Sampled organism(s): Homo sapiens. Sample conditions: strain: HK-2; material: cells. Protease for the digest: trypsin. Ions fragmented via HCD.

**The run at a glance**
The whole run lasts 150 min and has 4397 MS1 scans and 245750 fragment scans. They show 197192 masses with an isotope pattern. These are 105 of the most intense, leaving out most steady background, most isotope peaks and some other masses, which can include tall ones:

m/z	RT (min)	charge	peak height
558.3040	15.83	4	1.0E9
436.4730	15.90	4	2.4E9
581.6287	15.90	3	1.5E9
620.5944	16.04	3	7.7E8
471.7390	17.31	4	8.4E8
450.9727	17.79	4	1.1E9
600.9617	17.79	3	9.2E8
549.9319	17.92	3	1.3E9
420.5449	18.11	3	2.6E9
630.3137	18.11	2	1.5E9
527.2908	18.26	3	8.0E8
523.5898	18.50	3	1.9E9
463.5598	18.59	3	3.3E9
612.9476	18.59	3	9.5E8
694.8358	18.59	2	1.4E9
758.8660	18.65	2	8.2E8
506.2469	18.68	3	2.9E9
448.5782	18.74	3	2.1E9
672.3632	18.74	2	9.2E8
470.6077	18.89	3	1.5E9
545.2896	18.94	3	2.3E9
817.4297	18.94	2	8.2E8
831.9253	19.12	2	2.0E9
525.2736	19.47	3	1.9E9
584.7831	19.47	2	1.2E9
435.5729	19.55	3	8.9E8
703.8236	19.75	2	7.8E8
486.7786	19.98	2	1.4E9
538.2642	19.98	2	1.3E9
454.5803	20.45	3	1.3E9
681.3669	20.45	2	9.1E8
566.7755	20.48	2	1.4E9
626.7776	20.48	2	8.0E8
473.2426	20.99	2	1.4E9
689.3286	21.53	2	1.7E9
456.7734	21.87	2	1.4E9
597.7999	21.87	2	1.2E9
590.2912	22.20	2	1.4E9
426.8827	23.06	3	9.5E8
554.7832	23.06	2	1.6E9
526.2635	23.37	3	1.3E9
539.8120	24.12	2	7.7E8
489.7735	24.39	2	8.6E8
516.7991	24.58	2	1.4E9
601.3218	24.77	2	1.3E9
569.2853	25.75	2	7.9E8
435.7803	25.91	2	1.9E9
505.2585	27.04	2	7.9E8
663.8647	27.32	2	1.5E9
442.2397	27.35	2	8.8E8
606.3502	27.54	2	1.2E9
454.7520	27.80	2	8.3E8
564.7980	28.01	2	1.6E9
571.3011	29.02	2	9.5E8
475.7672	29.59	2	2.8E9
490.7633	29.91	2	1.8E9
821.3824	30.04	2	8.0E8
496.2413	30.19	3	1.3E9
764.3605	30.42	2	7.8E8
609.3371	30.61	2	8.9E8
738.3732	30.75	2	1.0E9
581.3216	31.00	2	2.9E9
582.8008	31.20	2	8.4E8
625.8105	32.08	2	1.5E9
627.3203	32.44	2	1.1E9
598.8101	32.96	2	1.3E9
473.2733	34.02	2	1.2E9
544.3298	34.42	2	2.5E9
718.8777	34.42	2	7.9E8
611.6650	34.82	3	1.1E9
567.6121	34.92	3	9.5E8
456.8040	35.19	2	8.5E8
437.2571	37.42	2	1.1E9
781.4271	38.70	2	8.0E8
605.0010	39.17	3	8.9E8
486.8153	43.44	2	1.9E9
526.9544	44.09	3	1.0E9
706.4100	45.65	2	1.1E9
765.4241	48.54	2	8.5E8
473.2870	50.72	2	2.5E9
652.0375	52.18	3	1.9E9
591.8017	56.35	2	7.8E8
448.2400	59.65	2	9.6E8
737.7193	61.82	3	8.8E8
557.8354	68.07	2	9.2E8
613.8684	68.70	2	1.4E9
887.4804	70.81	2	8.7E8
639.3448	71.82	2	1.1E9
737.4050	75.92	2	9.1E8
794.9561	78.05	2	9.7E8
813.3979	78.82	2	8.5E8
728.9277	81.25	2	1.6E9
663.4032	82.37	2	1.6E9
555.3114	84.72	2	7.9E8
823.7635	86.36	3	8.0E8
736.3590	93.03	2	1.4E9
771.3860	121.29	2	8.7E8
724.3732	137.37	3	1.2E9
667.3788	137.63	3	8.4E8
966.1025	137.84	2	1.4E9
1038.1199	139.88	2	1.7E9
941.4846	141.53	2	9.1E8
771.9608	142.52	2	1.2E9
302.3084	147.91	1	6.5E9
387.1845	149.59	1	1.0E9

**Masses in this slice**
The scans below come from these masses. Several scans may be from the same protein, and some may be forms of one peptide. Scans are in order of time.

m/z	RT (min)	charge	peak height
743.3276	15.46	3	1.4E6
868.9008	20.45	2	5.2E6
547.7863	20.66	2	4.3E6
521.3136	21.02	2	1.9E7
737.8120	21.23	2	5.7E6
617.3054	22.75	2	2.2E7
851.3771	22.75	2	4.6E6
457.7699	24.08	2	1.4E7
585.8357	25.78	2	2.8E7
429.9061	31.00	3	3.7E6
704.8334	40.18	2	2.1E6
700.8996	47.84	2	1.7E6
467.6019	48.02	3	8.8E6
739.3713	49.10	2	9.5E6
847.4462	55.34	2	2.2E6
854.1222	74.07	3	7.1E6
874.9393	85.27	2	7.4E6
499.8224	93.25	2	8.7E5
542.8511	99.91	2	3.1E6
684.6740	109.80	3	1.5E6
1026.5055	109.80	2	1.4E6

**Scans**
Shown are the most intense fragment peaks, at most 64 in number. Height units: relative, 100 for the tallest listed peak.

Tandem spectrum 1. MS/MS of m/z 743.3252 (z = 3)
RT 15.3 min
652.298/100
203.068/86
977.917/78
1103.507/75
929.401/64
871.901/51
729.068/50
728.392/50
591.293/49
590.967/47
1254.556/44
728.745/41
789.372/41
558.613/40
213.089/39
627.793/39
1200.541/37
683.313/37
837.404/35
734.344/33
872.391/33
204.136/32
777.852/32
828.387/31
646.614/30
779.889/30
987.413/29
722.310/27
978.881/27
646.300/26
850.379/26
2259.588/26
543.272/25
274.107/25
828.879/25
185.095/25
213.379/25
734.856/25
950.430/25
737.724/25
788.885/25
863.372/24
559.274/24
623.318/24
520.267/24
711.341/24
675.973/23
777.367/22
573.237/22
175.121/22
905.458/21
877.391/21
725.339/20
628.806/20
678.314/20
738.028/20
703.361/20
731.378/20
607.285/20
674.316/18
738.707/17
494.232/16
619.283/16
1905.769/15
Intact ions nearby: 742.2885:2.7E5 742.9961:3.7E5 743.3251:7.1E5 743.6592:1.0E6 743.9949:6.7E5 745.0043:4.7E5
Peak assignments: y2 +GK at 204.136; y7 at 722.310; y9 +HQ at 987.413; y12 +PGL at 1254.556; y12^2 at 627.793; y15^2 +GDQ at 777.852; y16^2 +T at 828.387; y17^2 +S at 871.901; y18^2 +D at 929.401; y19^2 +P at 977.917; b2 +SD at 203.068; b3 +A at 274.107; y12-NH3^2 at 619.283; y13-NH3^2 at 683.313; y17-NH3^2 at 863.372
Call: SDAPDSTGDQPGLHQDNSSN(deam)GK 0.75; or SDAPDSTGDQPGLHQDN(deam)SSNGK 0.15; or anything else 0.10
Protein: Transcription intermediary factor 1-alpha (TRIM24, O15164)

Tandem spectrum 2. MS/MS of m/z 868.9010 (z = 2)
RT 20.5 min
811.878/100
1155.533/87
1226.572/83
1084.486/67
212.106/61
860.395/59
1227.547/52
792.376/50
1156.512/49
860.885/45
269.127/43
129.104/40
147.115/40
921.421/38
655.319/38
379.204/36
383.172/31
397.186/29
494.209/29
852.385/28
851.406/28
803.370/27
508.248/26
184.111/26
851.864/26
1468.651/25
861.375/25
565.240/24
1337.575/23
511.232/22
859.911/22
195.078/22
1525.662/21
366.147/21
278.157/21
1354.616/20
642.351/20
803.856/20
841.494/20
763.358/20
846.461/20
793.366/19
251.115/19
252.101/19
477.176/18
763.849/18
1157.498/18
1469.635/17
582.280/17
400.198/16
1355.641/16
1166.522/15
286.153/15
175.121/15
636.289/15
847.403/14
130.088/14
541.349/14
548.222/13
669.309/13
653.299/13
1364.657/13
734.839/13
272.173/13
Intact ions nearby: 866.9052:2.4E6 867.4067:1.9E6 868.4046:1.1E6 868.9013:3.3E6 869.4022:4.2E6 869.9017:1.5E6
Peak assignments: y1 +K at 147.115; y2 +M at 278.157; y3 +T at 379.204; y4 +E at 508.248; y5 +F at 655.319; y6 +H at 792.376; y7 +E at 921.421; y8 +Y at 1084.486; y9 +A at 1155.533; y10 +A at 1226.572; y11 +Q at 1354.616; y12 +N at 1468.651; y12^2 at 734.839; y13 +G at 1525.662; y13^2 at 763.358; y14^2 +P at 811.878; b2 +NP at 212.106; b3 +G at 269.127; b4 +N at 383.172; b5 +Q at 511.232; b6 +A at 582.280; b7 +A at 653.299; y1-H2O at 129.104; y1-NH3 at 130.088; y11-NH3 at 1337.575; y11-NH3^2 at 669.309; y14-NH3^2 at 803.370; b2-NH3 at 195.078; b3-H2O at 251.115; b3-NH3 at 252.101; b4-NH3 at 366.147; b5-NH3 at 494.209; b6-NH3 at 565.240; b7-NH3 at 636.289; a2 at 184.111; prec-NH3^2 at 860.395; int(PGNQ) at 397.186
Call: NPGNQAAYEHFETMK 0.99
Protein: Vinculin (VCL, P18206)

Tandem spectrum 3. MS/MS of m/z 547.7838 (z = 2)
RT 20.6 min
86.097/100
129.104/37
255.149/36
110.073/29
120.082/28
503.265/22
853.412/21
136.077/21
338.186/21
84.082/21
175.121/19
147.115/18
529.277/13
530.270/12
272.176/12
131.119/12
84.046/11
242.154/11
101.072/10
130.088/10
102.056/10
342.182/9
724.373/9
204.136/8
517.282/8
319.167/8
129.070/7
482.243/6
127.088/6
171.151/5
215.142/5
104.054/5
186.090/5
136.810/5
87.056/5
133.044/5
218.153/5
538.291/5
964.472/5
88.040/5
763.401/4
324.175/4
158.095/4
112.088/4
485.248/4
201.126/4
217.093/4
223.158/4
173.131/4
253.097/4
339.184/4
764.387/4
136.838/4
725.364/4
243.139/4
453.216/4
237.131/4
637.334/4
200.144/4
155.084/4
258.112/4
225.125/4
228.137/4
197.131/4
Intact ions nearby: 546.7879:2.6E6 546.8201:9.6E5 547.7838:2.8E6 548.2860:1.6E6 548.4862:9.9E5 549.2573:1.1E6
Peak assignments: y1 +R at 175.121; y2 +Y at 338.186; y3 +D at 453.216; y5 +AL at 637.334; y5^2 at 319.167; y6 +S at 724.373; y7 +E at 853.412; b2 +IQ at 242.154; b5 +ESA at 529.277; y1-NH3 at 158.095; y8-H2O^2 at 482.243; b2-NH3 at 225.125; E-H2O immonium at 84.046; L/I immonium at 86.097; D immonium at 88.040; Q immonium at 101.072; E immonium at 102.056; R-NH3 immonium at 112.088; Y immonium at 136.077
Call: IQESALDYR 0.99
Protein: Golgi apparatus protein 1 (GLG1, Q92896)

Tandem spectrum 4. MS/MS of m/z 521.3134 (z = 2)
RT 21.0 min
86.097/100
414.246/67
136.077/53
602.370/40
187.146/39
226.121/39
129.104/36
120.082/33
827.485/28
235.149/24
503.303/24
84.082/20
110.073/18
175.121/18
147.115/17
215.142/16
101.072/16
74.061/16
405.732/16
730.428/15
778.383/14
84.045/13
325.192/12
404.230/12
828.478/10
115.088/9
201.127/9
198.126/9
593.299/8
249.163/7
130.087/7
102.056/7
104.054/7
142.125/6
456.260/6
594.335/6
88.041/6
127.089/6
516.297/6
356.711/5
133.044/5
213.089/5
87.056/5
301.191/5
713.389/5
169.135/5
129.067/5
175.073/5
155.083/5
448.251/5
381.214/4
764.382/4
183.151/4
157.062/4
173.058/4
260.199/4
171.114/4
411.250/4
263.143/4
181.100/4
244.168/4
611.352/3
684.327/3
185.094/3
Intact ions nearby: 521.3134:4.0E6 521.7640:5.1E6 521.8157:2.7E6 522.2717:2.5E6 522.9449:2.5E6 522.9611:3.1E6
Peak assignments: y1 +R at 175.121; y4 +SAA at 404.230; y5 +V at 503.303; y6 +V at 602.370; y7 +Q at 730.428; y8 +P at 827.485; y8^2 at 414.246; b2 +LT at 215.142; y7-H2O^2 at 356.711; y8-NH3^2 at 405.732; y9-NH3^2 at 456.260; a2 at 187.146; int(PQ-CO) at 198.126; int(PQ) at 226.121; int(PQV) at 325.192; T immonium at 74.061; Q-NH3 immonium at 84.045; L/I immonium at 86.097; Q immonium at 101.072
Call: LTPQVVSAAR 0.99
Protein: Vinculin (VCL, P18206)

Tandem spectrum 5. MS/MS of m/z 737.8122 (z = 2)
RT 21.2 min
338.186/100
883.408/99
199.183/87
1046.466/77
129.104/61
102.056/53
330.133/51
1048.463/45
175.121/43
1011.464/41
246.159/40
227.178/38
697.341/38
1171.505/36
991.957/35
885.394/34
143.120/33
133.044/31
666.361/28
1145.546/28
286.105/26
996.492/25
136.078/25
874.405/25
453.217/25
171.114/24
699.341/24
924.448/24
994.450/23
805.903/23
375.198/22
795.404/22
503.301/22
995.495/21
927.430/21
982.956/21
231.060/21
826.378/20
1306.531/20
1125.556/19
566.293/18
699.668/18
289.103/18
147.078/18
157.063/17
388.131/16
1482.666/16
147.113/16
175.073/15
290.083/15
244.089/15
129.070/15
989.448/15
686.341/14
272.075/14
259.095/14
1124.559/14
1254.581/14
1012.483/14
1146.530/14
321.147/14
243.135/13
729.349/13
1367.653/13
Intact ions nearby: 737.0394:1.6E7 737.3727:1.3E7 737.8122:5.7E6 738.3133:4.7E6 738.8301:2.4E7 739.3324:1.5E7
Peak assignments: y1 +R at 175.121; y2 +Y at 338.186; y3 +D at 453.217; y4 +L at 566.293; y5 +M at 697.341; y6 +E at 826.378; y7 +G at 883.408; y8 +Q at 1011.464; y9 +C(cam) at 1171.505; b2 +SS at 175.073; y8-NH3 at 994.450; b2-H2O at 157.063; b3-H2O at 286.105; a2 at 147.078; E immonium at 102.056; C(cam) immonium at 133.044; Y immonium at 136.078
Call: SSEC(cam)QGEMLDYR 0.99
Protein: Golgi apparatus protein 1 (GLG1, Q92896)

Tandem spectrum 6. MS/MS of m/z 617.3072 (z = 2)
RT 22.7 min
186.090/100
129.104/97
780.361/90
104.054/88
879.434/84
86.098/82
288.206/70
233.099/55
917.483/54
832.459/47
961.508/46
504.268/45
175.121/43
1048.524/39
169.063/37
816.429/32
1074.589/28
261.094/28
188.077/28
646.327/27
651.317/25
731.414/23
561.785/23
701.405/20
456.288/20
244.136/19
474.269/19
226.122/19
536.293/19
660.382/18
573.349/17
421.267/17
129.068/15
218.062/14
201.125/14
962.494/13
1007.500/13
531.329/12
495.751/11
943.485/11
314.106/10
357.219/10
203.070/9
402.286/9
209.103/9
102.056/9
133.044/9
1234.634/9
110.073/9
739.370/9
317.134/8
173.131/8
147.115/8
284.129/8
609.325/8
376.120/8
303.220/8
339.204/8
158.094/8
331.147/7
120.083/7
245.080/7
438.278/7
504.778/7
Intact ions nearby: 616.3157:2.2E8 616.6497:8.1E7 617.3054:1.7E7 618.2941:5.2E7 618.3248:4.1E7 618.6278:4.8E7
Peak assignments: y1 +R at 175.121; y2 +L at 288.206; y4 +AD at 474.269; y5 +V at 573.349; y6 +Q at 701.405; y7 +D at 816.429; y8 +T at 917.483; y9 +M at 1048.524; b2 +GQ at 186.090; b3 +M at 317.134; b2-NH3 at 169.063; a2 at 158.094; L/I immonium at 86.098; M immonium at 104.054
Call: GQMTDQVADLR 0.99
Protein: Vinculin (VCL, P18206)

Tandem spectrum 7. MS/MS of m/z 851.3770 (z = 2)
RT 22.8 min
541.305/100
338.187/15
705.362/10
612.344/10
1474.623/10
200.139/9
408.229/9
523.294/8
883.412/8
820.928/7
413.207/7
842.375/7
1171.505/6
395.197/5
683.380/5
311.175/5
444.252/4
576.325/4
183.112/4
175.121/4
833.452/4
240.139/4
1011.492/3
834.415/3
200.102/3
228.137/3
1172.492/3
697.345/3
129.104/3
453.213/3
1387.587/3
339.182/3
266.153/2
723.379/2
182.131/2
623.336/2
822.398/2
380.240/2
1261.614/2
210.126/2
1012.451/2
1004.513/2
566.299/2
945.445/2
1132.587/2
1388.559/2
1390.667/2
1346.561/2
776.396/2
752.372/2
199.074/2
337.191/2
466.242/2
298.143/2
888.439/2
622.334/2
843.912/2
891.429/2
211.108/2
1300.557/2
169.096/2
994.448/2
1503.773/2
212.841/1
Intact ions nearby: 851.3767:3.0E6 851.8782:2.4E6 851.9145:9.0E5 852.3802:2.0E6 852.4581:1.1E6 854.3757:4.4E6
Compared with scan 5, the neutral mass is about 227.13 Da heavier. The peaks in common include scan 5's y1, y2, y3, y4, y5, y7 and y9.
Peak assignments: y1 +R at 175.121; y2 +Y at 338.187; y3 +D at 453.213; y4 +L at 566.299; y5 +M at 697.345; y7 +GE at 883.412; y9 +C(cam)Q at 1171.505; y10 +E at 1300.557; y11 +S at 1387.587; y12 +S at 1474.623; b2 +QV at 228.137; y8-NH3 at 994.448; b2-H2O at 210.126; b2-NH3 at 211.108; b3-NH3 at 298.143; b12-H2O at 1346.561; a2 at 200.139; prec-H2O^2 at 842.375
Call: QVSSEC(cam)QGEMLDYR 0.99
Protein: Golgi apparatus protein 1 (GLG1, Q92896)

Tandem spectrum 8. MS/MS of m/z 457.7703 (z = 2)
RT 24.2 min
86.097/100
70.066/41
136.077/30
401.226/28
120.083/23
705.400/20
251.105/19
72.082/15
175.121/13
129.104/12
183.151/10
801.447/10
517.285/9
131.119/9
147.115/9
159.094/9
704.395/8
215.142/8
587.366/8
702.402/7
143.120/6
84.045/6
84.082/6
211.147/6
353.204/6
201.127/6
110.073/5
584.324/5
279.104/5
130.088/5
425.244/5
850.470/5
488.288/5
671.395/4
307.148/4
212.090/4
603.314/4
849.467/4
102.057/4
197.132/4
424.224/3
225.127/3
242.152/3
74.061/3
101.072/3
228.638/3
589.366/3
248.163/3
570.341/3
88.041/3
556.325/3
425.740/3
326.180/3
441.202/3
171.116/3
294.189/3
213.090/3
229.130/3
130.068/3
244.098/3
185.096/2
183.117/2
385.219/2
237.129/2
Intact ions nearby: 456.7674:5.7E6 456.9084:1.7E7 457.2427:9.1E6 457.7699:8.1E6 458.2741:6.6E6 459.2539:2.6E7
Peak assignments: y1 +K at 147.115; y5 at 589.366; y6 +D at 704.395; y7 +P at 801.447; y7^2 at 401.226; b2 +IP at 211.147; b3 +D at 326.180; y1-H2O at 129.104; y1-NH3 at 130.088; a2 at 183.151; int(TV-H2O) at 183.117; int(PD-CO) at 185.096; int(TV) at 201.127; int(PD) at 213.090; P immonium at 70.066; V immonium at 72.082; T immonium at 74.061; E-H2O immonium at 84.045; K-NH3 immonium at 84.082; L/I immonium at 86.097; D immonium at 88.041; E immonium at 102.057
Call: IPDTVLEK 0.45; or LPDEVLTK 0.15; or anything else 0.40
Protein: DNA-dependent protein kinase catalytic subunit (PRKDC, P78527), if the peptide is right

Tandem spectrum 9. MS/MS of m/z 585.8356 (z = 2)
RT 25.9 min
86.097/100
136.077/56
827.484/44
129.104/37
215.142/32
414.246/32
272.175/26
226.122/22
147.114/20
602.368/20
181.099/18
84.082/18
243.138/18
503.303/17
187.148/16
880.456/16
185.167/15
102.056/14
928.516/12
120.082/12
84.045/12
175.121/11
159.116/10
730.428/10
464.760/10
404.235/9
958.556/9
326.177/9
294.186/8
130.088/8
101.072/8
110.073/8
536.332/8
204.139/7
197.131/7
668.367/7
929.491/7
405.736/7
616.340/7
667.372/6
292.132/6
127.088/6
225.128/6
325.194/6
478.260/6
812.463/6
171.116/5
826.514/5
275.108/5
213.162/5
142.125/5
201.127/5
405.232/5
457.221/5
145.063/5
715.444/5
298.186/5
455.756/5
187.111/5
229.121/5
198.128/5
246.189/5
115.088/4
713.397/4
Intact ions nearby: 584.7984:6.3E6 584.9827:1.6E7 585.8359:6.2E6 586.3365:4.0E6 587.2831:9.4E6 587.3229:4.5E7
Compared with scan 4, the neutral mass is about 129.04 Da heavier. Recurring here: that scan's y1, y4, y5, y6, y7, y8 and y8^2.
Peak assignments: y1 +R at 175.121; y4 +SAA at 404.235; y5 +V at 503.303; y6 +V at 602.368; y7 +Q at 730.428; y8 +P at 827.484; y8^2 at 414.246; y9 +T at 928.516; y9^2 at 464.760; b2 +EL at 243.138; b6 at 668.367; y7-NH3 at 713.397; y8-H2O^2 at 405.232; y8-NH3^2 at 405.736; y9-H2O^2 at 455.756; b2-H2O at 225.128; b3-H2O at 326.177; a1 at 102.056; a2 at 215.142; int(VS-CO) at 159.116; int(VS) at 187.111; int(PQ) at 226.122; E-H2O immonium at 84.045; L/I immonium at 86.097; Q immonium at 101.072
Call: ELTPQVVSAAR 0.99
Protein: Vinculin (VCL, P18206)

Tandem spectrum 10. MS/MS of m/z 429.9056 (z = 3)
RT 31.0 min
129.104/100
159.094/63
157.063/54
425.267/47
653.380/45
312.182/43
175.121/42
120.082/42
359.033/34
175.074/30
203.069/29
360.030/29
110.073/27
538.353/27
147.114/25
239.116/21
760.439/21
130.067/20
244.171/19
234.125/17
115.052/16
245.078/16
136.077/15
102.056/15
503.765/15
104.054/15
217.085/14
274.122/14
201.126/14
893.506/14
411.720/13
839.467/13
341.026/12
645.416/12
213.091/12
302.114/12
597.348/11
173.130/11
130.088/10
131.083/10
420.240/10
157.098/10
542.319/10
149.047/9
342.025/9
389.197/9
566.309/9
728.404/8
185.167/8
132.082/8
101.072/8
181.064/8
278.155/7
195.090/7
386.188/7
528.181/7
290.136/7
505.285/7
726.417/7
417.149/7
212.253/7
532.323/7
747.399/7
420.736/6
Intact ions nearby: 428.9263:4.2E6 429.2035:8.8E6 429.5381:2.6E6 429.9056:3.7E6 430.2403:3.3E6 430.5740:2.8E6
Peak assignments: y1 +K at 147.114; y2 +M at 278.155; y4 +VQ at 505.285; y7 +FQL at 893.506; y9^2 +TH at 566.309; b2 +GV at 157.098; y1-NH3 at 130.088; a2 at 129.104; int(THF) at 386.188; Q immonium at 101.072; M immonium at 104.054; H immonium at 110.073; F immonium at 120.082
Call: GVTHFQLVQMK 0.60; or anything else 0.40
Protein: Golgi apparatus protein 1 (GLG1, Q92896), if the peptide is right

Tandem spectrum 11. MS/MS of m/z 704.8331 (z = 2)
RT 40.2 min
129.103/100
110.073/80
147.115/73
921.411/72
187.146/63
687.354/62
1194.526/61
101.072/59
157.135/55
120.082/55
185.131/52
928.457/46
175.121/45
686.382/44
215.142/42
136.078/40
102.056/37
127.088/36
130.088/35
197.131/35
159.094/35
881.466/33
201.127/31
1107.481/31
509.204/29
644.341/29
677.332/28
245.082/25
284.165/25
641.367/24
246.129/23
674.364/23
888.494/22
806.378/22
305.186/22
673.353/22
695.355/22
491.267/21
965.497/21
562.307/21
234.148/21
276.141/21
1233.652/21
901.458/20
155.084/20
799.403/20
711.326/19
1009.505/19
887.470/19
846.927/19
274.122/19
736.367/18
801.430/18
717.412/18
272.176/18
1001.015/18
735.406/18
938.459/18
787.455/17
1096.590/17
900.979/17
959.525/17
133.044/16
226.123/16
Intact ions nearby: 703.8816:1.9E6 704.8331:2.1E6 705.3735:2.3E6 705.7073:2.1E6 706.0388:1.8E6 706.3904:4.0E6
Peak assignments: y1 +K at 147.115; y2 +S at 234.148; y3 +A at 305.186; y4 +W at 491.267; y5 +A at 562.307; y6 +D at 677.332; y7 +E at 806.378; y8 +D at 921.411; y9 +W at 1107.481; y10 +S at 1194.526; b2 +LT at 215.142; y1-H2O at 129.103; y1-NH3 at 130.088; b2-H2O at 197.131; b3-H2O at 284.165; a2 at 187.146; E immonium at 102.056; W immonium at 159.094
Call: LTSWDEDAWASK 0.99
Protein: Vinculin (VCL, P18206)

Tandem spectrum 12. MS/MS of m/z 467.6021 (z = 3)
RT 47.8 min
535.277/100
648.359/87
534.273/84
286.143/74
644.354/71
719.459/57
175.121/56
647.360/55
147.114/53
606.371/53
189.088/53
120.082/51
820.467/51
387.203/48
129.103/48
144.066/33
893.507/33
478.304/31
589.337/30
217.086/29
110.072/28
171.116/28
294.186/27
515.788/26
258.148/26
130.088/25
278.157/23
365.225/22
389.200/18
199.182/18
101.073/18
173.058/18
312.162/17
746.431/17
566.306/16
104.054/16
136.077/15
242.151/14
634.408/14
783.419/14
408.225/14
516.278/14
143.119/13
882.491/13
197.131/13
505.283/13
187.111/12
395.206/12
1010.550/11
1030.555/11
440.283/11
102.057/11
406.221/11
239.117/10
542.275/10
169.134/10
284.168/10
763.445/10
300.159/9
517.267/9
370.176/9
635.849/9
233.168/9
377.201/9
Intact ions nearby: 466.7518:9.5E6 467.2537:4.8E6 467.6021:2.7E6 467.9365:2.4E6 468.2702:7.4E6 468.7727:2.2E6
Peak assignments: y1 +K at 147.114; y2 +M at 278.157; y3 +Q at 406.221; y4 +V at 505.283; y6 +QL at 746.431; y7 +F at 893.507; y8 +H at 1030.555; y8^2 at 515.788; y9^2 +T at 566.306; y11^2 +GV at 644.354; b2 +IG at 171.116; b7 at 783.419; y1-H2O at 129.103; y1-NH3 at 130.088; y11-NH3^2 at 635.849; a2 at 143.119; int(GVT) at 258.148; int(GVTH) at 395.206; Q immonium at 101.073; M immonium at 104.054; H immonium at 110.072; F immonium at 120.082
Call: IGVTHFQLVQMK 0.99
Protein: Golgi apparatus protein 1 (GLG1, Q92896)

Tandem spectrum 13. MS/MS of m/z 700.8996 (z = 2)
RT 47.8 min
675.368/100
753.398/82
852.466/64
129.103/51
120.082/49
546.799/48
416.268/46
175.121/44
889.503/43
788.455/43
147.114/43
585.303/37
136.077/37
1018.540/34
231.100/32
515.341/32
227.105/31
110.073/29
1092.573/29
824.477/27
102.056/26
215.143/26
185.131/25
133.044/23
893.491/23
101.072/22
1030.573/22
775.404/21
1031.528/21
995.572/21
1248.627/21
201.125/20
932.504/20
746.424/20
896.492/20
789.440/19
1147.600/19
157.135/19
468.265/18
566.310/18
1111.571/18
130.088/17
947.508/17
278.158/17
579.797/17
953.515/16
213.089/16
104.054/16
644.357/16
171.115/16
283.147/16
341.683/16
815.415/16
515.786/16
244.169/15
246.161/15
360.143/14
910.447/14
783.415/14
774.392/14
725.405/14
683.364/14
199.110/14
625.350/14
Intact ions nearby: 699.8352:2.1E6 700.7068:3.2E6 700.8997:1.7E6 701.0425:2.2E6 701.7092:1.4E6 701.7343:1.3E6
The same neutral mass as scan 12, in a different charge state and at about the same time. The peaks in common include scan 12's y1, y2, y6, y7, y8, y8^2, y9^2 and y11^2.
Peak assignments: y1 +K at 147.114; y2 +M at 278.158; y6 at 746.424; y7 +F at 893.491; y8 +H at 1030.573; y8^2 at 515.786; y9^2 +T at 566.310; y11^2 +GV at 644.357; b2 +IG at 171.115; b7 at 783.415; b8 +L at 896.492; b9 +V at 995.572; y1-H2O at 129.103; y1-NH3 at 130.088; Q immonium at 101.072; M immonium at 104.054; H immonium at 110.073; F immonium at 120.082
Call: IGVTHFQLVQMK 0.99
Protein: Golgi apparatus protein 1 (GLG1, Q92896)

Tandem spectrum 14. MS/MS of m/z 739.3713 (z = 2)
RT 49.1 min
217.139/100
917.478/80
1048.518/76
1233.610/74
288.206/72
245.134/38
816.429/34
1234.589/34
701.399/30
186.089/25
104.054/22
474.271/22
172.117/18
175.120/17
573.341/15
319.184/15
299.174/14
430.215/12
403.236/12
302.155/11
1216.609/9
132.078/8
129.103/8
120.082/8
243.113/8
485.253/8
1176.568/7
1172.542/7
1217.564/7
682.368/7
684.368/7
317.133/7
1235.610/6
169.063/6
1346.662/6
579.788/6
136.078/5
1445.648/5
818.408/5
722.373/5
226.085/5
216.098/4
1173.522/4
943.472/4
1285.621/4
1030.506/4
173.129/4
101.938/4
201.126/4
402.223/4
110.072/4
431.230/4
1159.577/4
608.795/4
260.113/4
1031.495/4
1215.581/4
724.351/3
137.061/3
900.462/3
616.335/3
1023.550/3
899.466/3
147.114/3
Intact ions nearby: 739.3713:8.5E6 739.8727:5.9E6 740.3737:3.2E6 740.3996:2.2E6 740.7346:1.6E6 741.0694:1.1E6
Compared with scan 6, the neutral mass is about 244.13 Da heavier. Shared peaks include that scan's y1, y2, y4, y5, y6, y7, y8 and y9. Moved by the same mass: scan 6's b2 to 430.215 (b4 here).
Peak assignments: y1 +R at 175.120; y2 +L at 288.206; y3 +D at 403.236; y4 +A at 474.271; y5 +V at 573.341; y6 +Q at 701.399; y7 +D at 816.429; y8 +T at 917.478; y9 +M at 1048.518; y10 +Q at 1176.568; y11 +G at 1233.610; b2 +ML at 245.134; b3 +G at 302.155; b4 +Q at 430.215; y6-NH3 at 684.368; y8-H2O at 899.466; y9-H2O at 1030.506; y9-NH3 at 1031.495; y10-H2O^2 at 579.788; y11-H2O at 1215.581; y11-NH3^2 at 608.795; a2 at 217.139; a4 at 402.223; int(GQ) at 186.089; int(LGQ) at 299.174; int(GQM) at 317.133; M immonium at 104.054; y8-H2O M+1 at 900.462
Call: MLGQMTDQVADLR 0.99
Protein: Vinculin (VCL, P18206)

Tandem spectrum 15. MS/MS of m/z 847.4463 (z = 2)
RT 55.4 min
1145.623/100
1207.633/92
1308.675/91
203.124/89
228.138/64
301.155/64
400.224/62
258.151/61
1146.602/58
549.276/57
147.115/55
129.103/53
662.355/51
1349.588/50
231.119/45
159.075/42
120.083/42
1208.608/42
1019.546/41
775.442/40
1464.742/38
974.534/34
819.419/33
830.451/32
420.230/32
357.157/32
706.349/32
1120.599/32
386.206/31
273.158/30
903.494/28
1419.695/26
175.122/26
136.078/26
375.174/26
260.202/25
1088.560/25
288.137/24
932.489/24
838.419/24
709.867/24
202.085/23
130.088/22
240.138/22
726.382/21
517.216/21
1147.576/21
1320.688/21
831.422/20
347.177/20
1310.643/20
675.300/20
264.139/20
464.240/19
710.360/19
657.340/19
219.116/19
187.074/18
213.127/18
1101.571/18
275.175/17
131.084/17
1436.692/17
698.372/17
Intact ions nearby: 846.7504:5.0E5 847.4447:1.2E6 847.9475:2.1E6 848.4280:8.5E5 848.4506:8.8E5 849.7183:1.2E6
Peak assignments: y1 +K at 147.115; y2 +L at 260.202; y3 +C(cam) at 420.230; y5 +IE at 662.355; y6 +I at 775.442; y7 +Q at 903.494; y8 +A at 974.534; y9 +N at 1088.560; y11 +YG at 1308.675; y12 +Q at 1436.692; b2 +SA at 159.075; b4 +VQ at 386.206; b5 +Y at 549.276; y1-H2O at 129.103; y1-NH3 at 130.088; y12-NH3 at 1419.695; y12-H2O^2 at 709.867; y12-NH3^2 at 710.360; b3-H2O at 240.138; a2 at 131.084; prec-H2O^2 at 838.419; Y immonium at 136.078
Call: SAVQYGNAQIIEC(cam)LK 0.99
Protein: Golgi apparatus protein 1 (GLG1, Q92896)

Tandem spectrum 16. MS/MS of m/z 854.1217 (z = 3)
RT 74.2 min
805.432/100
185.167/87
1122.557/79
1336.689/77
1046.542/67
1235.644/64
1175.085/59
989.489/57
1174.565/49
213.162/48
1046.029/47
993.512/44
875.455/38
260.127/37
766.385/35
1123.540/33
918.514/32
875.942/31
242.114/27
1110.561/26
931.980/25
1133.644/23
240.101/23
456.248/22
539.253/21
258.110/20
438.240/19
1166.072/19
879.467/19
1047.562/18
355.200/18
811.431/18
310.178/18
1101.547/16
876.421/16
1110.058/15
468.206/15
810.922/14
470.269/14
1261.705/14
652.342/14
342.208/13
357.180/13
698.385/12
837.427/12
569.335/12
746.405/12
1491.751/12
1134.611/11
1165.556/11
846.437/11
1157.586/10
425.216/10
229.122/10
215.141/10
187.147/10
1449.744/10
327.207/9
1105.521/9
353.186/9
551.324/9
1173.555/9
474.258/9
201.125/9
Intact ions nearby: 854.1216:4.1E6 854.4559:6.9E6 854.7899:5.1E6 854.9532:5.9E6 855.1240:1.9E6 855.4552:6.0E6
Peak assignments: y6 at 805.432; y7 +L at 918.514; y9 +SK at 1133.644; y10 +Q at 1261.705; y12 +TE at 1491.751; y12^2 at 746.405; y13^2 +E at 810.922; y14^2 +E at 875.455; y15^2 +I at 931.980; y16^2 +D at 989.489; y17^2 +L at 1046.029; y18^2 +Q at 1110.058; y19^2 +E at 1174.565; b2 +LV at 213.162; b3 +E at 342.208; b4 +Q at 470.269; b6 +LD at 698.385; y18-NH3^2 at 1101.547; y19-H2O^2 at 1165.556; y19-NH3^2 at 1166.072; a2 at 185.167; int(VEQ) at 357.180; y13^2 M+1 at 811.431; y18^2 M+1 at 1110.561
Call: LVEQLDIEETEQSKLPQYLER 0.99
Protein: Small ribosomal subunit protein mS27 (MRPS27, Q92552)

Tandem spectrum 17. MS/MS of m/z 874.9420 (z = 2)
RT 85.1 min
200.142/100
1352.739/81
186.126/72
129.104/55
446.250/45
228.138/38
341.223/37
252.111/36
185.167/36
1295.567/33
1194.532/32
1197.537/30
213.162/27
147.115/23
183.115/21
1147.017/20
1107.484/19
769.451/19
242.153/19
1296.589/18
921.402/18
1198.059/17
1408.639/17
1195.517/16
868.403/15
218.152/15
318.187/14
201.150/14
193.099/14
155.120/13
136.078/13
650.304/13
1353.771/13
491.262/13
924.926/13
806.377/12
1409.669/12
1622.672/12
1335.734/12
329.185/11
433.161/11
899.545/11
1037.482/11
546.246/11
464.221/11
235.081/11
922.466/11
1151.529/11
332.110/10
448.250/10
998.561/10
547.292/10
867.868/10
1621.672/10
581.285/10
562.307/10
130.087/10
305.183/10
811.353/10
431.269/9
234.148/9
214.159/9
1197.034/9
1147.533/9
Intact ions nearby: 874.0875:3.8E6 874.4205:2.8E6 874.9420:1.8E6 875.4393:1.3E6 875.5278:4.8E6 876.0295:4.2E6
Compared with scan 11, the neutral mass is about 340.22 Da heavier. Shared peaks include scan 11's y2, y3, y4, y5, y7, y8, y9 and y10.
Peak assignments: y1 +K at 147.115; y2 +S at 234.148; y3 +A at 305.183; y4 +W at 491.262; y5 +A at 562.307; y7 +ED at 806.377; y8 +D at 921.402; y9 +W at 1107.484; y10 +S at 1194.532; y11 +T at 1295.567; y12 +L at 1408.639; b2 +VL at 213.162; b3 +Q at 341.223; y1-H2O at 129.104; y1-NH3 at 130.087; a2 at 185.167
Call: VLQLTSWDEDAWASK 0.99
Protein: Vinculin (VCL, P18206)

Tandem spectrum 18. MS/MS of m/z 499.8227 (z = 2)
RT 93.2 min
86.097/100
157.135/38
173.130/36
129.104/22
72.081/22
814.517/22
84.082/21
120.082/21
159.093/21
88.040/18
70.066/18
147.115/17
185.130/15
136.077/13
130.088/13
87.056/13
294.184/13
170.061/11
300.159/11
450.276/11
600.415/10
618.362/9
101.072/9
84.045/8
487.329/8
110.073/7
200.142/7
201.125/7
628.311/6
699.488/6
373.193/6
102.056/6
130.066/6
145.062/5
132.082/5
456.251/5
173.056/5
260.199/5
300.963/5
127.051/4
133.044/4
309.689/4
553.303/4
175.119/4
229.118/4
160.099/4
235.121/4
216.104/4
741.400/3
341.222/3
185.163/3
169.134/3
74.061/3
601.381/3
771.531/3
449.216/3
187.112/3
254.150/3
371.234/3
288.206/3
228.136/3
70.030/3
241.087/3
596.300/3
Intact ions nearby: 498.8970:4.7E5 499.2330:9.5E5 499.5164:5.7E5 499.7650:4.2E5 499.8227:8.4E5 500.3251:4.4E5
Peak assignments: y1 +K at 147.115; y2 +L at 260.199; y5 +GAV at 487.329; y6 +L at 600.415; y7 +V at 699.488; y8 +D at 814.517; b2 +AL at 185.130; b3 +D at 300.159; y1-H2O at 129.104; y1-NH3 at 130.088; a2 at 157.135; int(GAV) at 228.136; int(VLGA) at 341.222; V immonium at 72.081; K-NH3 immonium at 84.082; L/I immonium at 86.097; D immonium at 88.040
Call: ALDVLGAVLK 0.65; or IADVVLLQK 0.35
Protein: Small ribosomal subunit protein mS27 (MRPS27, Q92552), if the peptide is right

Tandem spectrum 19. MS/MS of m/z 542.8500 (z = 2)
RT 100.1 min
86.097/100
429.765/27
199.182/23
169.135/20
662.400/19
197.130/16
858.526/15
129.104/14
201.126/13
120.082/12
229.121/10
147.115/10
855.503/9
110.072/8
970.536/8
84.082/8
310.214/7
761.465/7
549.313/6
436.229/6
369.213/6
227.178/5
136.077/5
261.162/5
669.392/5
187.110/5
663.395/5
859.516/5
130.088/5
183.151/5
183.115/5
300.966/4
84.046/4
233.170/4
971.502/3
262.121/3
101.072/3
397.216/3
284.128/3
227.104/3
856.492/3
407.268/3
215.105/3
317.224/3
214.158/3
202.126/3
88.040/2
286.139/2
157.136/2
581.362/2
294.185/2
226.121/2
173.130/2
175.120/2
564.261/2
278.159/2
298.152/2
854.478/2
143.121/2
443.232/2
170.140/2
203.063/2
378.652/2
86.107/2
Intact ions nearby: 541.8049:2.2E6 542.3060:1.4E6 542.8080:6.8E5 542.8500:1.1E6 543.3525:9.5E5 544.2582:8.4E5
Peak assignments: y1 +K at 147.115; y2 +M at 278.159; y4 +SA at 436.229; y5 +I at 549.313; y6 +L at 662.400; y7 +V at 761.465; y8 +P at 858.526; y8^2 at 429.765; b2 +LL at 227.178; y1-H2O at 129.104; y1-NH3 at 130.088; a2 at 199.182; int(PV-CO) at 169.135; int(IS-CO) at 173.130; int(IS-H2O) at 183.115; int(PV) at 197.130; int(IS) at 201.126; int(LPV) at 310.214; K-NH3 immonium at 84.082; L/I immonium at 86.097; int(PV-CO) M+1 at 170.140; int(IS) M+1 at 202.126
Call: LLPVLISAMK 0.99
Protein: Vinculin (VCL, P18206)

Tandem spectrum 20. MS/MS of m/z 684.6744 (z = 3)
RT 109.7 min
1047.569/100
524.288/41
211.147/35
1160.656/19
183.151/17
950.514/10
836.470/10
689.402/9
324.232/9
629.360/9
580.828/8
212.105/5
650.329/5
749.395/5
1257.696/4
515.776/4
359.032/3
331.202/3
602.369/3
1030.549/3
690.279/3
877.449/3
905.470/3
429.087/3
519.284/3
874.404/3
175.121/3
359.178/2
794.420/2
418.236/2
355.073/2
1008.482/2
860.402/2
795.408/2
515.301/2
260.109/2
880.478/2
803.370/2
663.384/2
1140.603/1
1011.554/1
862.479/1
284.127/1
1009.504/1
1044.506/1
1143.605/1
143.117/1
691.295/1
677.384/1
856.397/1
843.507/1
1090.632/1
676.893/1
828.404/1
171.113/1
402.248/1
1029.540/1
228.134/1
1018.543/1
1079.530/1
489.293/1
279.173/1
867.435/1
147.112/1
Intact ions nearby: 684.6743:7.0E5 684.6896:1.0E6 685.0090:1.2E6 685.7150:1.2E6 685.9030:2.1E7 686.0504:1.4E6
Peak assignments: y1 +K at 147.112; y3 +PS at 331.202; y4 +S at 418.236; y5 +T at 519.284; y6 +M at 650.329; y7 +V at 749.395; y8 +Q at 877.449; y9 +M at 1008.482; y10 +A at 1079.530; b2 +VA at 171.113; b11 at 1044.506; y8-NH3 at 860.402; a2 at 143.117
Call: VAPADGFSDLAMQVMTSPSK 0.90
Protein: Golgi apparatus protein 1 (GLG1, Q92896)

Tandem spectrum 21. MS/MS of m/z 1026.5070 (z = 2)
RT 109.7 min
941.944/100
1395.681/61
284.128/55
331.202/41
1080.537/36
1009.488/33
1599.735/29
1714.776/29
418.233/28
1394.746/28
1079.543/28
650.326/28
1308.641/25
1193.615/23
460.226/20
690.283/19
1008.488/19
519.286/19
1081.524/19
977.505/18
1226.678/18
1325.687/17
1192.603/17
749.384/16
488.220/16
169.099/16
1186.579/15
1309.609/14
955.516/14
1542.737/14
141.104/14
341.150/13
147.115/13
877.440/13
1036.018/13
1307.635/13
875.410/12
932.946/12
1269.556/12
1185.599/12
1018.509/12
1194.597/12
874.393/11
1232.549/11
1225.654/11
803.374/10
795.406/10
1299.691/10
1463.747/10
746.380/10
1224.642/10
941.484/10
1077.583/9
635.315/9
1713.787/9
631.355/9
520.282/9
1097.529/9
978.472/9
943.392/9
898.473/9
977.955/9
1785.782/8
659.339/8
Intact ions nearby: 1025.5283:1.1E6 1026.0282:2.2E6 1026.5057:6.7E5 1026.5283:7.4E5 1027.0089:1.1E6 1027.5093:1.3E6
The same neutral mass as scan 20, at another charge and at about the same time. Shared peaks include scan 20's y3, y4, y5, y6, y7, y8, y9 and y10.
Peak assignments: y1 +K at 147.115; y3 +PS at 331.202; y4 +S at 418.233; y5 +T at 519.286; y6 +M at 650.326; y7 +V at 749.384; y8 +Q at 877.440; y9 +M at 1008.488; y10 +A at 1079.543; y11 +L at 1192.603; y12 +D at 1307.635; y16 at 1713.787; y18-NH3^2 at 932.946; int(PAD) at 284.128; int(PADG) at 341.150; int(QVMT) at 460.226; int(PADGF) at 488.220; y10 M+1 at 1080.537; y11 M+1 at 1193.615
Call: VAPADGFSDLAMQVMTSPSK 0.99
Protein: Golgi apparatus protein 1 (GLG1, Q92896)

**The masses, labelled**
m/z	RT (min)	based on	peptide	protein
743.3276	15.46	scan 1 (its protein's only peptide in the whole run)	SDAPDSTGDQPGLHQDNSSN(deam)GK (site uncertain)	TRIM24 (rests on one peptide)
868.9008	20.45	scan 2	NPGNQAAYEHFETMK	VCL
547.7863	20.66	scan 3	IQESALDYR	GLG1
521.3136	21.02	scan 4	LTPQVVSAAR	VCL
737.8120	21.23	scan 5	SSEC(cam)QGEMLDYR	GLG1
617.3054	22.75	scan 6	GQMTDQVADLR	VCL
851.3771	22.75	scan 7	QVSSEC(cam)QGEMLDYR	GLG1
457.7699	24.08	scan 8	IPDTVLEK (only a guess)	PRKDC, if the peptide is right
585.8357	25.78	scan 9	ELTPQVVSAAR	VCL
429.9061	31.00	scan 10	GVTHFQLVQMK (uncertain)	GLG1, if the peptide is right
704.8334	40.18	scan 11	LTSWDEDAWASK	VCL
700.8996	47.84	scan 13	IGVTHFQLVQMK	GLG1
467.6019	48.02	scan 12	IGVTHFQLVQMK	GLG1
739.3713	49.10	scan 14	MLGQMTDQVADLR	VCL
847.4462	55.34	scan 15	SAVQYGNAQIIEC(cam)LK	GLG1
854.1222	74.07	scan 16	LVEQLDIEETEQSKLPQYLER	MRPS27
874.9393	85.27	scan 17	VLQLTSWDEDAWASK	VCL
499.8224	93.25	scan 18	ALDVLGAVLK (uncertain)	MRPS27, if the peptide is right
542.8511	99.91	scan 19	LLPVLISAMK	VCL
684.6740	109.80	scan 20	VAPADGFSDLAMQVMTSPSK	GLG1
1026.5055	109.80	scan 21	VAPADGFSDLAMQVMTSPSK	GLG1

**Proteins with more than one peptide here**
- Scans 2, 4, 6, 9, 11, 14, 17 and 19: 8 peptides of Vinculin (VCL, P18206). These scans cover residues 201-210, 247-261, 327-339, 670-680 and 685-699 of its 1134 residues.
- Scans 3, 5, 7, 12, 13, 15, 20 and 21: 6 peptides of Golgi apparatus protein 1 (GLG1, Q92896). These scans cover residues 414-427, 736-747, 835-849, 992-1000 and 1125-1144 of its 1179 residues. Scan 10 may belong here too.